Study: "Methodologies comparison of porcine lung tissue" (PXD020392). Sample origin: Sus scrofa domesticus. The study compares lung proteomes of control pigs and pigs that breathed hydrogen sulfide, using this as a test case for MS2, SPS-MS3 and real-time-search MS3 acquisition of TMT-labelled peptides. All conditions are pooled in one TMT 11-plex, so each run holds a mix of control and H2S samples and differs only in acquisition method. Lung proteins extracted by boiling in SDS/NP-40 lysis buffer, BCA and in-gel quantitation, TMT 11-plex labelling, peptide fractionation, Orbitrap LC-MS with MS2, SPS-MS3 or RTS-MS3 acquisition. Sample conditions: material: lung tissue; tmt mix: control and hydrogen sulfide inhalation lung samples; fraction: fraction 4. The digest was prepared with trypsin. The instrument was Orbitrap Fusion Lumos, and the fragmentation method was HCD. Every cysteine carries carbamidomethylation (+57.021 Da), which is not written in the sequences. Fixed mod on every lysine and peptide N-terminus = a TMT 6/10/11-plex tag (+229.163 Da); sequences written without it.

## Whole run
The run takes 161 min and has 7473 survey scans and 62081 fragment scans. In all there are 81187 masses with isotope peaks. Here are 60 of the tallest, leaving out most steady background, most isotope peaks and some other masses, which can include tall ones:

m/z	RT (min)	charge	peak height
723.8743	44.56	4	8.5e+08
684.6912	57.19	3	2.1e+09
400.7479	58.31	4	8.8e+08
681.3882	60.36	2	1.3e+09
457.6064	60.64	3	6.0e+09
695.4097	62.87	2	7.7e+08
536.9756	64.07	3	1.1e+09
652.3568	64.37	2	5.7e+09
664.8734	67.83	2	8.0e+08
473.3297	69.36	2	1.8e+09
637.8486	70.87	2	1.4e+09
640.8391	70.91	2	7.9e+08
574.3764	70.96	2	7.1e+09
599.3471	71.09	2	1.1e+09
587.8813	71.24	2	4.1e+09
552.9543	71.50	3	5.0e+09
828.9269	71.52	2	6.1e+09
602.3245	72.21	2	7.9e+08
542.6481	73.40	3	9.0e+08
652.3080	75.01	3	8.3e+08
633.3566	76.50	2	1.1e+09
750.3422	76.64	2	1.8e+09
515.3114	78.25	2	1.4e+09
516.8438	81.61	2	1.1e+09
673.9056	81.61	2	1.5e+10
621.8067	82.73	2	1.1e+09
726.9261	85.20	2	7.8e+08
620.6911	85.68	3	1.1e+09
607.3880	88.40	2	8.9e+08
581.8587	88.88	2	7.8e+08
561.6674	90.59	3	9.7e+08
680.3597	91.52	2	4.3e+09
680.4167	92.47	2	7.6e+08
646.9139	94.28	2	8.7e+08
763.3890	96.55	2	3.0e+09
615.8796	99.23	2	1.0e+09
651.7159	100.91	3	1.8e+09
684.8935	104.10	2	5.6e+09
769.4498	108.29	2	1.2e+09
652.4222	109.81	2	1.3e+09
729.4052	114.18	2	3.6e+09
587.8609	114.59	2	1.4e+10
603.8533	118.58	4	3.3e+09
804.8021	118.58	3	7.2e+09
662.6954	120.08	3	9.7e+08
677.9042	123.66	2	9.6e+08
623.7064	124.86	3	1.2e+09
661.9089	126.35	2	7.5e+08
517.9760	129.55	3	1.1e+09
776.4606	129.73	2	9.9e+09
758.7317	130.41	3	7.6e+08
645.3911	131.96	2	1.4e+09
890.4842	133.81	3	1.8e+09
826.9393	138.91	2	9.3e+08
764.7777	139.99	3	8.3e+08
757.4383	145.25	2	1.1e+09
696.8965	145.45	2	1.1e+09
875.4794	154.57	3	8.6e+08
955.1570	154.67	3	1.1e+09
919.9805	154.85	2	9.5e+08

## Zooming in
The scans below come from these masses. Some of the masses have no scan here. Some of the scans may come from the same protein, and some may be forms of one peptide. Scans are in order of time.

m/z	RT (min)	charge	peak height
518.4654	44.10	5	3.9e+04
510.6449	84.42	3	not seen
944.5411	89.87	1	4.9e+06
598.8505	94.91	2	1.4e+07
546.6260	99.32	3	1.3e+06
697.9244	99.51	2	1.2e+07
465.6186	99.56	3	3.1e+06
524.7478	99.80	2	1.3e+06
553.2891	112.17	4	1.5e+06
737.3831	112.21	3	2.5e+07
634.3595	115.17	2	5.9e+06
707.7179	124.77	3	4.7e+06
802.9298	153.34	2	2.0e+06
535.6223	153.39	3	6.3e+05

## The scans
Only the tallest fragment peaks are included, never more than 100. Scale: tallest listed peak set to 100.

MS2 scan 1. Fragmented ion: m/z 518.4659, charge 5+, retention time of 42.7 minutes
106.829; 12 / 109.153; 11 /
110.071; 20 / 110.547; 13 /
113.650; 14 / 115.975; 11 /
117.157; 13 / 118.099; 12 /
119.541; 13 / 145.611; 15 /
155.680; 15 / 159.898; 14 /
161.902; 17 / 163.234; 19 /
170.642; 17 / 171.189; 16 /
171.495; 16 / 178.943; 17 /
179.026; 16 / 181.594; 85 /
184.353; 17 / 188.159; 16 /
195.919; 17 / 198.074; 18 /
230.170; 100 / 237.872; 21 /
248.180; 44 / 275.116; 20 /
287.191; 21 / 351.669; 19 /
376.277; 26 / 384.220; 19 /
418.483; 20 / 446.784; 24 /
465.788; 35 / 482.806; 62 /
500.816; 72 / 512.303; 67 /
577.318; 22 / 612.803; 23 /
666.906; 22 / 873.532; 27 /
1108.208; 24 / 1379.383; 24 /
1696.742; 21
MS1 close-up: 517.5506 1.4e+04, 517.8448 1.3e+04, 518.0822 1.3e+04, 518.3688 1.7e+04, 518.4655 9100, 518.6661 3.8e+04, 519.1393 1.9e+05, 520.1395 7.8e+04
Identified fragments: none made
Candidate: no reliable match

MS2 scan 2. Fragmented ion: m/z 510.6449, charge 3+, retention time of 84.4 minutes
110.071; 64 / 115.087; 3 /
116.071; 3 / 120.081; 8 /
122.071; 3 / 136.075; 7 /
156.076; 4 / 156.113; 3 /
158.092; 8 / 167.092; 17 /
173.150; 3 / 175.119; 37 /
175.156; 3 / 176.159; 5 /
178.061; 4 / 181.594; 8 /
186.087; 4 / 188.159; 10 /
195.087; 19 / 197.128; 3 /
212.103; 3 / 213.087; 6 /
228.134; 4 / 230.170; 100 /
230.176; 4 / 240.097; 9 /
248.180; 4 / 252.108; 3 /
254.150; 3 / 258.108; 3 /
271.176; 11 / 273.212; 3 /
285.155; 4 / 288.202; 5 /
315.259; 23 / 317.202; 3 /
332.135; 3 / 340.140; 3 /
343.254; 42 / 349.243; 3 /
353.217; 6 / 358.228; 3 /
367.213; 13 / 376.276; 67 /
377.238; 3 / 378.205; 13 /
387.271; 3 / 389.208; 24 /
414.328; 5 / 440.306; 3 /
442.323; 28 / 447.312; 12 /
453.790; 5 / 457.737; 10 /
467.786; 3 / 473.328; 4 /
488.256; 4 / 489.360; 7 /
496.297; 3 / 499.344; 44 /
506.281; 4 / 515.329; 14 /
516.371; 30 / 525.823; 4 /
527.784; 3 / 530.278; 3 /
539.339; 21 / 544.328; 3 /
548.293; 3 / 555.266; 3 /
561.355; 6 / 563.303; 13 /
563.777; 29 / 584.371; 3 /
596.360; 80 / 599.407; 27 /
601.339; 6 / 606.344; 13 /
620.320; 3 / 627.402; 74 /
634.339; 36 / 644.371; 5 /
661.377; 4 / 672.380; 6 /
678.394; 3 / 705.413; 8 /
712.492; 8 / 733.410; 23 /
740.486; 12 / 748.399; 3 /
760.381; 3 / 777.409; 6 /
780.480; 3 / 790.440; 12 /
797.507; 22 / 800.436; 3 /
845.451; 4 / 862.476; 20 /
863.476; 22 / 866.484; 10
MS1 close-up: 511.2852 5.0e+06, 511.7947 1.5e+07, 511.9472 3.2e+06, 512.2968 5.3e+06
Identified fragments: 376.276 is y_1 +K, 539.339 is y_2 +Y, 596.360 is y_3 +G, 367.213 is y_4^2 +H, 790.440 is y_5 +G, 343.254 is b_1 +I, 442.323 is b_2 +V, 499.344 is b_3 +G, 627.402 is b_4 +Q, 740.486 is b_5 +I, 797.507 is b_6 +G, 467.786 is b_7^2 +H, 496.297 is b_8^2 +G, 780.480 is b_6-NH3, 315.259 is a_1, 414.328 is a_2, 599.407 is a_4, 712.492 is a_5, 158.092 is int GQ-CO, 167.092 is int GH-CO, 186.087 is int GQ, 195.087 is int GH, 252.108 is int GHG, 285.155 is int VGQ, 110.071 is imm(H), 136.075 is imm(Y), 230.170 is tag ion
Candidate: IVGQIGHGYK
Confidence: confident

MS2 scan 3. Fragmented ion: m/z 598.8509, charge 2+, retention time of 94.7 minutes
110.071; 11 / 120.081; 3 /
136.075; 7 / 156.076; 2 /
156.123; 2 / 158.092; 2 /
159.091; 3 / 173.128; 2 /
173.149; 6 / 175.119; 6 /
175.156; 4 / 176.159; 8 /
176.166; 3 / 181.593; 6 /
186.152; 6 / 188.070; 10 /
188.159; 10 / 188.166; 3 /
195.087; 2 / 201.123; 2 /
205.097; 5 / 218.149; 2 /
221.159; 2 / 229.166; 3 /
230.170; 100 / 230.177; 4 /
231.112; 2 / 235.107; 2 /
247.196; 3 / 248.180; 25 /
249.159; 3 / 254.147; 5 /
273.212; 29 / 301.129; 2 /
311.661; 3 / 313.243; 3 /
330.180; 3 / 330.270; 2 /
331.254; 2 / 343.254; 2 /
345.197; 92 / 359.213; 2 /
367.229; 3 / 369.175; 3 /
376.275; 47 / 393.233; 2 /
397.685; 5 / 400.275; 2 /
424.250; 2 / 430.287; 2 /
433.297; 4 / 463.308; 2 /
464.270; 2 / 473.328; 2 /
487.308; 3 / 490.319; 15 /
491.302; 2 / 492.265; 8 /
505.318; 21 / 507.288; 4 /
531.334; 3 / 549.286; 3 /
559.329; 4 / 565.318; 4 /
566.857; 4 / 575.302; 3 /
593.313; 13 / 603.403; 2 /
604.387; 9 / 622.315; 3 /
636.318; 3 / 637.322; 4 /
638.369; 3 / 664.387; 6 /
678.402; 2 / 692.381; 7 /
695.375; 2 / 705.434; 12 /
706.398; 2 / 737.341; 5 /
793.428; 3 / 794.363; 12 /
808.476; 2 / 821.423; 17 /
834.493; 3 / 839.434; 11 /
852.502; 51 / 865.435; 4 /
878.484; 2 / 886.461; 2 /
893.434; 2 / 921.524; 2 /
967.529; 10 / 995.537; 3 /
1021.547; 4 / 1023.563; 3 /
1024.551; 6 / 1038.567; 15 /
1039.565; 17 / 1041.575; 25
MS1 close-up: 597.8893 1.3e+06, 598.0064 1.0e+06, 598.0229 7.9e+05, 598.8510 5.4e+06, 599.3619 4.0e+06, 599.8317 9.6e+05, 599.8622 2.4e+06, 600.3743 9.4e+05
Identified fragments: none made
Candidate: no reliable match

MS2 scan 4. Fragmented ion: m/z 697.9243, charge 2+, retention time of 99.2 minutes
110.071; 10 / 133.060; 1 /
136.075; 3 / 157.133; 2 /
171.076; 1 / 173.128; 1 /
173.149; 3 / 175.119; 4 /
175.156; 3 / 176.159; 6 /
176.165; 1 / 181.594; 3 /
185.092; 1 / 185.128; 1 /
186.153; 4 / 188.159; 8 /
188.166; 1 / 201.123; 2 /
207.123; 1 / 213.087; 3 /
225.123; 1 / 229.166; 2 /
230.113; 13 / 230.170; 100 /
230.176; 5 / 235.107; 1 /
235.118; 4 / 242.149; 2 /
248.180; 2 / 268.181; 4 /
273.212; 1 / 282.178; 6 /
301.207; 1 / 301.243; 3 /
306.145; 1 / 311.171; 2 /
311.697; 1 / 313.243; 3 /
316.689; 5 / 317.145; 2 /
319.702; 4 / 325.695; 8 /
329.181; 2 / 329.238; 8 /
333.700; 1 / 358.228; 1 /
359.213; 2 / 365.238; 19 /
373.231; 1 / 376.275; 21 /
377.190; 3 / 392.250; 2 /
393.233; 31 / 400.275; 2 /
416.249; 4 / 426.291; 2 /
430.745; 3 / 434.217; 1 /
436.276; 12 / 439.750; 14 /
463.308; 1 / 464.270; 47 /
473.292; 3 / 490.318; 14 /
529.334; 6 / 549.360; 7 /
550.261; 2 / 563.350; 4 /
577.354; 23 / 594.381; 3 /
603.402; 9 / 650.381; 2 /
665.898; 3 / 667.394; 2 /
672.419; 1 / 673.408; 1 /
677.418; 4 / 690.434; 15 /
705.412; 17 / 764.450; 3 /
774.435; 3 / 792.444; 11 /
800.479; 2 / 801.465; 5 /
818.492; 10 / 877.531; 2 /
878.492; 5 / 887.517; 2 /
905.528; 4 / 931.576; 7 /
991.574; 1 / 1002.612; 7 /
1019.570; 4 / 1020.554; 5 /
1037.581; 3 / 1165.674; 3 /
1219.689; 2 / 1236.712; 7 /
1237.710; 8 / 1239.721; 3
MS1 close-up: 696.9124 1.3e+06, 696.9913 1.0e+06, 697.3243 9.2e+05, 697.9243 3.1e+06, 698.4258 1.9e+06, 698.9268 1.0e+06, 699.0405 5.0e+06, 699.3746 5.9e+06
Identified fragments: 376.275 is y_1 +K, 490.318 is y_2 +N, 603.402 is y_3 +L, 690.434 is y_4 +S, 818.492 is y_5 +Q, 931.576 is y_6 +I, 1002.612 is y_7 +A, 393.233 is b_1 +Y, 464.270 is b_2 +A, 577.354 is b_3 +I, 705.412 is b_4 +Q, 792.444 is b_5 +S, 905.528 is b_6 +L, 1019.570 is b_7 +N, 473.292 is y_2-NH3, 672.419 is y_4-H2O, 673.408 is y_4-NH3, 800.479 is y_5-H2O, 801.465 is y_5-NH3, 774.435 is b_5-H2O, 887.517 is b_6-H2O, 365.238 is a_1, 436.276 is a_2, 549.360 is a_3, 677.418 is a_4, 764.450 is a_5, 877.531 is a_6, 991.574 is a_7, 157.133 is int AI-CO, 173.128 is int SL-CO, 185.128 is int AI, 201.123 is int SL, 242.149 is int IQ, 311.171 is int IQS-H2O, 329.181 is int IQS, 136.075 is imm(Y), 230.170 is tag ion
Candidate: YAIQSLNK
Confidence: confident

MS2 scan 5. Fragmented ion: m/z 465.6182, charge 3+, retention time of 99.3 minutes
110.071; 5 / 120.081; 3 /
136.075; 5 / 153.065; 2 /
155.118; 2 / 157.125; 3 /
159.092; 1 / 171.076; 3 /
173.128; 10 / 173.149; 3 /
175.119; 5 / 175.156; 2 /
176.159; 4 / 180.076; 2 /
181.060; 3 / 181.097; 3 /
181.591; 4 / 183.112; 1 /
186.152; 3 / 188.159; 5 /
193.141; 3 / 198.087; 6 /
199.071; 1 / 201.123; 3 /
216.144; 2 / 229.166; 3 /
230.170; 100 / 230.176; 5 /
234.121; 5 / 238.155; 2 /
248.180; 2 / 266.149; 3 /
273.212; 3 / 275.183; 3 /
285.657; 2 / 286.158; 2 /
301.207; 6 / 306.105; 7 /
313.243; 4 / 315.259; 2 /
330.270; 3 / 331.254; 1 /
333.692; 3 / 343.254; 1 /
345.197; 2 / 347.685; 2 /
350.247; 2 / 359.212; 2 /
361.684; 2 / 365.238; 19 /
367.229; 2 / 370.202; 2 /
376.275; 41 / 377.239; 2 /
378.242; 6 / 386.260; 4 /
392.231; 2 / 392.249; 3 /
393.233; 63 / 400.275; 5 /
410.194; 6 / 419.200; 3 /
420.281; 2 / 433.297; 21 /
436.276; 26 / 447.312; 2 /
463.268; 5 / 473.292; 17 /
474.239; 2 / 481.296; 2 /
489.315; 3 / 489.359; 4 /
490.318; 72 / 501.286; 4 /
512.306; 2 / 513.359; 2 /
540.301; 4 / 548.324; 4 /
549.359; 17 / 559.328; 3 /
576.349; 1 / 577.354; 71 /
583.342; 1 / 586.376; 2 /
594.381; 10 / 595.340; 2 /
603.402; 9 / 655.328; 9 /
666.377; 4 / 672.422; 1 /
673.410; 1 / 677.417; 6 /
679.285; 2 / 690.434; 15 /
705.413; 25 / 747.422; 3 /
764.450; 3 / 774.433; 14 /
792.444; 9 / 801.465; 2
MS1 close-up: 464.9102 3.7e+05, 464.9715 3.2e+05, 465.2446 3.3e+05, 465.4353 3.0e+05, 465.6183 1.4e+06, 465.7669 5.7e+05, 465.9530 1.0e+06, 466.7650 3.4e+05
Same neutral mass as scan 4, in a different charge state and at about the same time. Shared peaks include that scan's b_1, b_3, b_4, b_5, y_1, y_2, y_3 and y_4.
Identified fragments: 376.275 is y_1 +K, 490.318 is y_2 +N, 603.402 is y_3 +L, 690.434 is y_4 +S, 393.233 is b_1 +Y, 577.354 is b_3 +AI, 705.413 is b_4 +Q, 792.444 is b_5 +S, 473.292 is y_2-NH3, 586.376 is y_3-NH3, 672.422 is y_4-H2O, 673.410 is y_4-NH3, 801.465 is y_5-NH3, 774.433 is b_5-H2O, 365.238 is a_1, 436.276 is a_2, 549.359 is a_3, 677.417 is a_4, 764.450 is a_5, 173.128 is int SL-CO, 183.112 is int SL-H2O, 201.123 is int SL, 136.075 is imm(Y), 230.170 is tag ion
Candidate: YAIQSLNK
Confidence: confident

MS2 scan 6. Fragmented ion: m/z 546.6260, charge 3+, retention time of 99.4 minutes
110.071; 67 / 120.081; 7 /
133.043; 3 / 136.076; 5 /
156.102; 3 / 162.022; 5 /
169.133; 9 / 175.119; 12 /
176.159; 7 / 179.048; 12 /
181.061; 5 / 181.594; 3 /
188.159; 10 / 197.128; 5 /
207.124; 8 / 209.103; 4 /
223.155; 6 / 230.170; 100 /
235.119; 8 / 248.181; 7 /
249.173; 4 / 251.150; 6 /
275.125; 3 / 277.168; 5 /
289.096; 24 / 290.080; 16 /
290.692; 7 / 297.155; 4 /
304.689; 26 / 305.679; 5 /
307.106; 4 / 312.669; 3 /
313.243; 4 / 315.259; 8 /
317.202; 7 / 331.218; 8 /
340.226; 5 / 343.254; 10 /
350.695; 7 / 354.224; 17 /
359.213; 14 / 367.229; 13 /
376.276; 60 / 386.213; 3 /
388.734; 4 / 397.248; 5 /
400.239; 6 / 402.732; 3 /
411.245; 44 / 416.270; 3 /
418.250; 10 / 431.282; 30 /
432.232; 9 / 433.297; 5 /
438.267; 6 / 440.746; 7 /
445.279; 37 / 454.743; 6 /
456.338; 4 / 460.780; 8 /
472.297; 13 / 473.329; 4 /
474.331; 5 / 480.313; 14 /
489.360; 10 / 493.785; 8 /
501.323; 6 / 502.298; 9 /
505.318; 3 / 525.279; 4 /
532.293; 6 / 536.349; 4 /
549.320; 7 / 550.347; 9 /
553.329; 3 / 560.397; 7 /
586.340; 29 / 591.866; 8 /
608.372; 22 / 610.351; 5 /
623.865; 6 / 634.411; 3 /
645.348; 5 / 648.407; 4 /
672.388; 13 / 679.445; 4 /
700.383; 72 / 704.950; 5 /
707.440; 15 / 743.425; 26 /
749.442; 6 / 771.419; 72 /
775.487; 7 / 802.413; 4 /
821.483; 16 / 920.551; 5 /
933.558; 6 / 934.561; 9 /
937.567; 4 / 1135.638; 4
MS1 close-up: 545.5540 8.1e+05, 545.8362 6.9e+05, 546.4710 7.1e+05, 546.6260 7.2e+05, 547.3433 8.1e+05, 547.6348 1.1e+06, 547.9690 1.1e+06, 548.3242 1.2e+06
Identified fragments: 179.048 is y_1 +C, 307.106 is y_2 +Q, 367.229 is b_1 +H, 480.313 is b_2 +L, 608.372 is b_3 +Q, 304.689 is b_3^2, 707.440 is b_4 +V, 354.224 is b_4^2, 821.483 is b_5 +N, 411.245 is b_5^2, 920.551 is b_6 +V, 460.780 is b_6^2, 1135.638 is b_8 +TN, 289.096 is y_2-H2O, 290.080 is y_2-NH3, 402.732 is b_5-NH3^2, 502.298 is b_7-H2O^2, 679.445 is a_4, 110.071 is imm(H), 133.043 is imm(C(cam)), 230.170 is tag ion
Candidate: HLQVNVTNPVQC
Confidence: confident

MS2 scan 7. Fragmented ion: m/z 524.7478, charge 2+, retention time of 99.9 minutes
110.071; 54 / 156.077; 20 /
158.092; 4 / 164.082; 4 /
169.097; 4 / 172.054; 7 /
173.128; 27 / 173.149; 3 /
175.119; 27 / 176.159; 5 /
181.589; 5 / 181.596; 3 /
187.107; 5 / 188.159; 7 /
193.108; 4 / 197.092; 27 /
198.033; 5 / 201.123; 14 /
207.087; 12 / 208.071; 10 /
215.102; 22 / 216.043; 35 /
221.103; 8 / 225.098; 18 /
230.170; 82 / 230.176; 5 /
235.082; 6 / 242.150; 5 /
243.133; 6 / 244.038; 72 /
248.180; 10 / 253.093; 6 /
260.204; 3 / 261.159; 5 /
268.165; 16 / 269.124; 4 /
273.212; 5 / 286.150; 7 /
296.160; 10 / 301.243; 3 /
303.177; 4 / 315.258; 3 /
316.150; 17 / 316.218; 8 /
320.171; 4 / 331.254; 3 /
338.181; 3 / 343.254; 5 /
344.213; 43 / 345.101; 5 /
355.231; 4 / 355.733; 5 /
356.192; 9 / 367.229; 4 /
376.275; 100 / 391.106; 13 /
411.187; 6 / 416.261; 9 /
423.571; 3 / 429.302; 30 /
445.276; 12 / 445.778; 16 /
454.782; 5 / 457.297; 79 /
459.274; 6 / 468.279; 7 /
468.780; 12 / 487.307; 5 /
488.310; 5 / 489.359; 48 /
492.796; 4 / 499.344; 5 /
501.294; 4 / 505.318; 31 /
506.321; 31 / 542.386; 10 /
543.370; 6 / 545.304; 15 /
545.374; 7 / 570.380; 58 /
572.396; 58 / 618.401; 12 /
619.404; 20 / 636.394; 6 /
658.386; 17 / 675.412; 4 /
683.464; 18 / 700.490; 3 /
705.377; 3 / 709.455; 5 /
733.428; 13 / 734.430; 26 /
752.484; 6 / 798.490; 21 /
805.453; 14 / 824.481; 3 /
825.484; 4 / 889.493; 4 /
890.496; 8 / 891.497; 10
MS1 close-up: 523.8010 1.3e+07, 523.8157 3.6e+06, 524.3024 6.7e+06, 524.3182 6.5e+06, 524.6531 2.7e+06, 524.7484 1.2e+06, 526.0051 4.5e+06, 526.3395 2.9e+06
Identified fragments: none made
Candidate: none found

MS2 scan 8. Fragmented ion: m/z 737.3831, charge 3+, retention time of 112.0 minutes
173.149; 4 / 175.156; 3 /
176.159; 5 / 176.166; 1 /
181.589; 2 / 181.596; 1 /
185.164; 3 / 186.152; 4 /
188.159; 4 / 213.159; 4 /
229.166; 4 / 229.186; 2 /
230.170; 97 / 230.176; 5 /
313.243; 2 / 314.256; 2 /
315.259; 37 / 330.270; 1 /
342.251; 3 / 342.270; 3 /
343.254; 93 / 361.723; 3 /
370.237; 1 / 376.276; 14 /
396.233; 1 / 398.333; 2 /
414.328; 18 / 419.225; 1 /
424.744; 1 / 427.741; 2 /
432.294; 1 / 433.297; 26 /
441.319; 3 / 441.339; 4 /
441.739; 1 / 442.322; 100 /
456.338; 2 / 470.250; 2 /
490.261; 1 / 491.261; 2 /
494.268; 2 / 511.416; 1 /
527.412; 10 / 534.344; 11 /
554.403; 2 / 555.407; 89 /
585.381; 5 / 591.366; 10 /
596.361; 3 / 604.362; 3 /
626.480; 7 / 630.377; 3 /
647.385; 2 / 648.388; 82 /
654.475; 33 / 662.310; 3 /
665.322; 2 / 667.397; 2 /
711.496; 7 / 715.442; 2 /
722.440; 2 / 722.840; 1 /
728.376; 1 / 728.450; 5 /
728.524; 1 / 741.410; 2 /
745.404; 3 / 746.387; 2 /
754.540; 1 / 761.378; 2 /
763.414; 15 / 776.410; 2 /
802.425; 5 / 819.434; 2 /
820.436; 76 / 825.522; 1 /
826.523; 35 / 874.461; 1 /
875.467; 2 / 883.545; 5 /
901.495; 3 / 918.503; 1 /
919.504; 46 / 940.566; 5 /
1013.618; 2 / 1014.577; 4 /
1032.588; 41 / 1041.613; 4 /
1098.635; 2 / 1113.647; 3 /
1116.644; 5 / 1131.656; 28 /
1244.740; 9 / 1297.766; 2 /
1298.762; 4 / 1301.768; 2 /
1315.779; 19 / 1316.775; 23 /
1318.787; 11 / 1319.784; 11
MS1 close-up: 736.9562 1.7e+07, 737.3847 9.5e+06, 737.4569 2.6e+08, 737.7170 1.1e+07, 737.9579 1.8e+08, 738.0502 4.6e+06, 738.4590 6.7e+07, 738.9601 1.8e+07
Identified fragments: 376.276 is y_1 +K, 433.297 is y_2 +G, 596.361 is y_3 +Y, 667.397 is y_4 +A, 343.254 is b_1 +L, 456.338 is b_2 +I, 585.381 is b_3 +E, 722.440 is b_4 +H, 361.723 is b_4^2, 441.739 is b_5^2 +C, 470.250 is b_6^2 +G, 665.322 is b_9^2 +FQD, 722.840 is b_10^2 +D, 315.259 is a_1, 230.170 is tag ion
Candidate: LIEHCGFQDDVAYGK
Confidence: confident

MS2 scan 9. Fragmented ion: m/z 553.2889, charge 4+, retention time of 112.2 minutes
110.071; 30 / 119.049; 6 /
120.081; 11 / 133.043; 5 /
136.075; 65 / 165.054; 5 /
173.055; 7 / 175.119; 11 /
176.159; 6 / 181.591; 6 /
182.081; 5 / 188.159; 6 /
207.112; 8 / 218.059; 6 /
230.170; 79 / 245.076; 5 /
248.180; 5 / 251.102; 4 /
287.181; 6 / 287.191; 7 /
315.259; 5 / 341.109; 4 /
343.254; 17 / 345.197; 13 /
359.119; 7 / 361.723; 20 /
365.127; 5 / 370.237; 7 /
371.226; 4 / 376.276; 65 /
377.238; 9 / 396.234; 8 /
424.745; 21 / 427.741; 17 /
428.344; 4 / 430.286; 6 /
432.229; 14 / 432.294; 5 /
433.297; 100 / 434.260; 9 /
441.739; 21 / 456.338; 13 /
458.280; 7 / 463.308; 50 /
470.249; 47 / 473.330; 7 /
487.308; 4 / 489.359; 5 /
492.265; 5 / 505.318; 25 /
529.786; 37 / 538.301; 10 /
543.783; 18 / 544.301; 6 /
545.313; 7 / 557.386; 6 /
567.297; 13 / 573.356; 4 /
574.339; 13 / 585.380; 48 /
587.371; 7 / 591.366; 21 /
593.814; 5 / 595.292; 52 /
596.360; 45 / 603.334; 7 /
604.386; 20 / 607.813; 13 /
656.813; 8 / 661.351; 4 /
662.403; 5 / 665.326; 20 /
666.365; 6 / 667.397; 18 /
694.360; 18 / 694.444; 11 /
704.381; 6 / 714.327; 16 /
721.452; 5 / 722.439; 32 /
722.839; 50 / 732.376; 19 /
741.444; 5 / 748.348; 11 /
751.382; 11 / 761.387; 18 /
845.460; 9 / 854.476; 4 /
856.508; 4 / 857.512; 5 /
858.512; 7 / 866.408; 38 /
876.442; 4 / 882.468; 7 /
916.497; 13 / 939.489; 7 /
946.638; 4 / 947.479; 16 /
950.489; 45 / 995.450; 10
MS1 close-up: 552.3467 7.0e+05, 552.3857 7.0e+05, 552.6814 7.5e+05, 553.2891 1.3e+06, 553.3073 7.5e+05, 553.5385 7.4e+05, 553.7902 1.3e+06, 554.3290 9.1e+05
The same neutral mass as scan 8, at another charge and at about the same time. Recurring here: that scan's b_5^2, b_6^2, b_9^2, b_10^2, y_1, y_2, y_3 and y_4.
Identified fragments: 376.276 is y_1 +K, 433.297 is y_2 +G, 596.360 is y_3 +Y, 667.397 is y_4 +A, 343.254 is b_1 +L, 456.338 is b_2 +I, 585.380 is b_3 +E, 722.439 is b_4 +H, 361.723 is b_4^2, 882.468 is b_5 +C, 441.739 is b_5^2, 939.489 is b_6 +G, 470.249 is b_6^2, 543.783 is b_7^2 +F, 607.813 is b_8^2 +Q, 665.326 is b_9^2 +D, 722.839 is b_10^2 +D, 656.813 is b_9-NH3^2, 714.327 is b_10-NH3^2, 315.259 is a_1, 428.344 is a_2, 557.386 is a_3, 694.444 is a_4, 854.476 is a_5, 218.059 is int CG, 359.119 is int QDD, 365.127 is int CGF, 110.071 is imm(H), 120.081 is imm(F), 133.043 is imm(C(cam)), 136.075 is imm(Y), 230.170 is tag ion
Candidate: LIEHCGFQDDVAYGK
Confidence: confident

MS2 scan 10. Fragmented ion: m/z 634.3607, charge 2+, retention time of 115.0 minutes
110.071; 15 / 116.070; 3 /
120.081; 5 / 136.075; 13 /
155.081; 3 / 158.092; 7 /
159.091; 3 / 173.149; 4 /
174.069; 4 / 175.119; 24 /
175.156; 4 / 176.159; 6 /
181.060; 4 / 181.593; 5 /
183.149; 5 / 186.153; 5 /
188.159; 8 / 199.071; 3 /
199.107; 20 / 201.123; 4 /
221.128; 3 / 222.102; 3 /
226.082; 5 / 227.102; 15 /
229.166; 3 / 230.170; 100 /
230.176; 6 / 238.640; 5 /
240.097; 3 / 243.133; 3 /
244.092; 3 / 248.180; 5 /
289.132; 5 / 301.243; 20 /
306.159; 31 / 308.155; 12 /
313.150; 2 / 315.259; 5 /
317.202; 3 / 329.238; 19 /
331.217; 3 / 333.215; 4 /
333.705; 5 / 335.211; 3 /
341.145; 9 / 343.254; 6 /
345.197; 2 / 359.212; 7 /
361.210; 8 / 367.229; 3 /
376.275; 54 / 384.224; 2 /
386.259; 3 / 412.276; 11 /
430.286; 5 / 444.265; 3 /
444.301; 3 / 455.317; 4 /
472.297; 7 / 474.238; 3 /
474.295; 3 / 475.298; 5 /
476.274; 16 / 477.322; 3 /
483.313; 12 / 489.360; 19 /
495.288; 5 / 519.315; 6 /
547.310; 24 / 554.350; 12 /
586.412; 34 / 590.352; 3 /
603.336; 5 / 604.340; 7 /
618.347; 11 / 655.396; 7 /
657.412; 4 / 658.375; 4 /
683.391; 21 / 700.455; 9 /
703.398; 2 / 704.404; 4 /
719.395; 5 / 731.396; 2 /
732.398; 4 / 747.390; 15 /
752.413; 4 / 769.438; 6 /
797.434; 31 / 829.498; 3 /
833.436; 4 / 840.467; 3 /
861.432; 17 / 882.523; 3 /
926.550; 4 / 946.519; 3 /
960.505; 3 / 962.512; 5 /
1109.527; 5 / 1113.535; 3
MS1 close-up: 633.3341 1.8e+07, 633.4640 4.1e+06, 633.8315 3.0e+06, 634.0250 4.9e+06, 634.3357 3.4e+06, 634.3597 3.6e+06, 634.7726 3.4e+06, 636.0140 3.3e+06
Identified fragments: none made
Candidate: not identified
Part of the spectrum fits: VM[Oxidation]AAENIPENPLK, charge 3, m/z 634.03; its peaks: 376.275 is y_1, 476.274 is b_2, 489.360 is y_2, 547.310 is b_3, 586.412 is y_3, 618.347 is b_4, 700.455 is y_4, 747.390 is b_5, 829.498 is y_5, 861.432 is b_6, 926.550 is y_6

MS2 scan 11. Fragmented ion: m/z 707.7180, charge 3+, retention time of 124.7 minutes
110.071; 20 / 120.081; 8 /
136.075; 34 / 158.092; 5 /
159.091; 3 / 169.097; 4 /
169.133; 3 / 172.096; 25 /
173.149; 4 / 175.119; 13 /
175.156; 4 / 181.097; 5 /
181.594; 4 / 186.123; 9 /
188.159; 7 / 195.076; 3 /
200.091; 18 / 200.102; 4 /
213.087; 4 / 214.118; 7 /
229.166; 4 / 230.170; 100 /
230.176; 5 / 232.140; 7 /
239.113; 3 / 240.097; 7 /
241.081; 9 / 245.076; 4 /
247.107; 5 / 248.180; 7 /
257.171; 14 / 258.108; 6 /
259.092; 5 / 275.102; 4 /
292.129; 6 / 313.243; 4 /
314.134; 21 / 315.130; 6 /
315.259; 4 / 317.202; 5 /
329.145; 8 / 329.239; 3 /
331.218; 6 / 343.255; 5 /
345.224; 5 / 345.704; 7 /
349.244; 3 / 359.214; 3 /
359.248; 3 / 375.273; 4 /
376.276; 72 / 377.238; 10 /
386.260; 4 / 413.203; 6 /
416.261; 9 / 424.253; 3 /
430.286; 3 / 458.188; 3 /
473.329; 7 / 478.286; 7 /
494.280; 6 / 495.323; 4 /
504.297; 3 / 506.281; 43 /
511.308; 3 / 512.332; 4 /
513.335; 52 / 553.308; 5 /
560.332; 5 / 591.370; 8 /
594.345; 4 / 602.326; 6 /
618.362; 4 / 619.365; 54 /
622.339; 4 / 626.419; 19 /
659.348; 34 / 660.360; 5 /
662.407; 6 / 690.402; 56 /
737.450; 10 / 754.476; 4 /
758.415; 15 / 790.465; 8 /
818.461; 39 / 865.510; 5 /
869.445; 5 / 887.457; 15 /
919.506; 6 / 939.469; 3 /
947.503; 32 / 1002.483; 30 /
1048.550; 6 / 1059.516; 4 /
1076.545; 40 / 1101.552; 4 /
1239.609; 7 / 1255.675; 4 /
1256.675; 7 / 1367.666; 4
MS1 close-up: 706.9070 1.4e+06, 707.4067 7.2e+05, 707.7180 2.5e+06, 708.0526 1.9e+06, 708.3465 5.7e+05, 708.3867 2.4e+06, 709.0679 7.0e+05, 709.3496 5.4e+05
Identified fragments: 376.276 is y_1 +K, 513.335 is y_2 +H, 257.171 is y_2^2, 626.419 is y_3 +L, 754.476 is y_4 +Q, 377.238 is b_1 +F, 506.281 is b_2 +E, 619.365 is b_3 +L, 690.402 is b_4 +A, 818.461 is b_5 +Q, 947.503 is b_6 +E, 1076.545 is b_7 +E, 1239.609 is b_8 +Y, 1367.666 is b_9 +Q, 359.248 is y_1-NH3, 495.323 is y_2-H2O, 737.450 is y_4-NH3, 865.510 is y_5-NH3, 1059.516 is b_7-NH3, 349.244 is a_1, 478.286 is a_2, 591.370 is a_3, 662.407 is a_4, 790.465 is a_5, 919.506 is a_6, 1048.550 is a_7, 200.102 is int AQ, 240.097 is int QE-H2O, 241.081 is int EE-H2O, 258.108 is int QE, 259.092 is int EE, 292.129 is int YQ, 329.145 is int AQE, 458.188 is int AQEE, 110.071 is imm(H), 120.081 is imm(F), 136.075 is imm(Y), 230.170 is tag ion
Candidate: FELAQEEYQQLHK
Confidence: confident

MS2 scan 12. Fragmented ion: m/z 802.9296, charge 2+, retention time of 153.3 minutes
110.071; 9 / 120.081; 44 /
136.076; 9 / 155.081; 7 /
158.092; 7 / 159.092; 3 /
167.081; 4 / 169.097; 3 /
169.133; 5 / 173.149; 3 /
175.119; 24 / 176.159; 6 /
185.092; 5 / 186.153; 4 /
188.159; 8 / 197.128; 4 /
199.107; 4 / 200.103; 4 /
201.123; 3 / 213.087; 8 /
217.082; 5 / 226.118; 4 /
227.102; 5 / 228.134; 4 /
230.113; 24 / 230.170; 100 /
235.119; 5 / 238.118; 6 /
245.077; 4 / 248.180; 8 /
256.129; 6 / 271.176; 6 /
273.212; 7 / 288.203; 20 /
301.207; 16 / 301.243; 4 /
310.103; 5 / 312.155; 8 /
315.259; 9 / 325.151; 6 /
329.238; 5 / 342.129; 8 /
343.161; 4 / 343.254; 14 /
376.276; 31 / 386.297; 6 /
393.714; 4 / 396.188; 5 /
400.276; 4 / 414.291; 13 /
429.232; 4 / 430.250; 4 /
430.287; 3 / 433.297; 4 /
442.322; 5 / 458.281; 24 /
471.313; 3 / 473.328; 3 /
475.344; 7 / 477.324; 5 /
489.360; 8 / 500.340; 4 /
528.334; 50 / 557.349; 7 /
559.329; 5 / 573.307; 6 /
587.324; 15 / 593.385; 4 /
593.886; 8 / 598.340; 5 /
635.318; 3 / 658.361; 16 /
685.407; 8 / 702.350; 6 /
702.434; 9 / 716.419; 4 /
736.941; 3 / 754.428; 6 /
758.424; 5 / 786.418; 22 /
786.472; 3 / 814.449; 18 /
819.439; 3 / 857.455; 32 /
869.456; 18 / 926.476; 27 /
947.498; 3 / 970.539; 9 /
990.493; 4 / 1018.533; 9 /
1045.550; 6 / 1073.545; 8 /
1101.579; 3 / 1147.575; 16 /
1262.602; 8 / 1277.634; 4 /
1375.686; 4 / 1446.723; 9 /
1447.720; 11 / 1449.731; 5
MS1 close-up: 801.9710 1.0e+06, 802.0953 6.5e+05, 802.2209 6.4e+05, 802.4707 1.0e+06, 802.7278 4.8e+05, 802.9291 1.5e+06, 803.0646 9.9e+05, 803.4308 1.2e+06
Identified fragments: 175.119 is y_1 +R, 288.203 is y_2 +L, 635.318 is y_5 +MSE, 819.439 is y_7 +AI, 947.498 is y_8 +Q, 1018.533 is y_9 +A, 1147.575 is y_10 +E, 1262.602 is y_11 +D, 343.254 is b_1 +L, 458.281 is b_2 +D, 587.324 is b_3 +E, 658.361 is b_4 +A, 786.418 is b_5 +Q, 857.455 is b_6 +A, 970.539 is b_7 +I, 1101.579 is b_8 +M, 158.092 is y_1-NH3, 271.176 is y_2-NH3, 315.259 is a_1, 430.287 is a_2, 559.329 is a_3, 758.424 is a_5, 230.170 is tag ion
Candidate: LDEAQAIMSELR
Confidence: confident

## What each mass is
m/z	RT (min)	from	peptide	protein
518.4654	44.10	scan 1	not assigned	-
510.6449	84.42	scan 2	IVGQIGHGYK	ACADSB
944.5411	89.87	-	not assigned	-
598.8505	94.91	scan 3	not assigned	-
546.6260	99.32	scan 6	HLQVNVTNPVQC	MYO1D
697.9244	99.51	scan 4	YAIQSLNK	ACADSB
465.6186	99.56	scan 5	YAIQSLNK	ACADSB
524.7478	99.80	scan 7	not assigned	-
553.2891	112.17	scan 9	LIEHCGFQDDVAYGK	MYO1D
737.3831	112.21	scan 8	LIEHCGFQDDVAYGK	MYO1D
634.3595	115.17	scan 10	not assigned	-
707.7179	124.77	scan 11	FELAQEEYQQLHK	C2 domain-containing protein (A0A8D0QGC3)
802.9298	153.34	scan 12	LDEAQAIMSELR	C2 domain-containing protein (A0A8D0QGC3)
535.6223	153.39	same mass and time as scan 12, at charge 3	LDEAQAIMSELR	C2 domain-containing protein (A0A8D0QGC3)

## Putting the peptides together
- Scans 2, 4 and 5: 2 peptides of Short/branched chain specific acyl-CoA dehydrogenase, mitochondrial (ACADSB, A0A4X1SF08). These scans cover residues 315-332 of its 472 residues.
- Scans 6, 8 and 9: 2 peptides of Unconventional myosin-Id (MYO1D, A0A0B8RTG1). These scans cover residues 662-676 and 959-970 of its 1006 residues.
- Scans 11 and 12: 2 peptides of C2 domain-containing protein (A0A8D0QGC3). These scans cover residues 50-62 and 140-151 of its 1091 residues.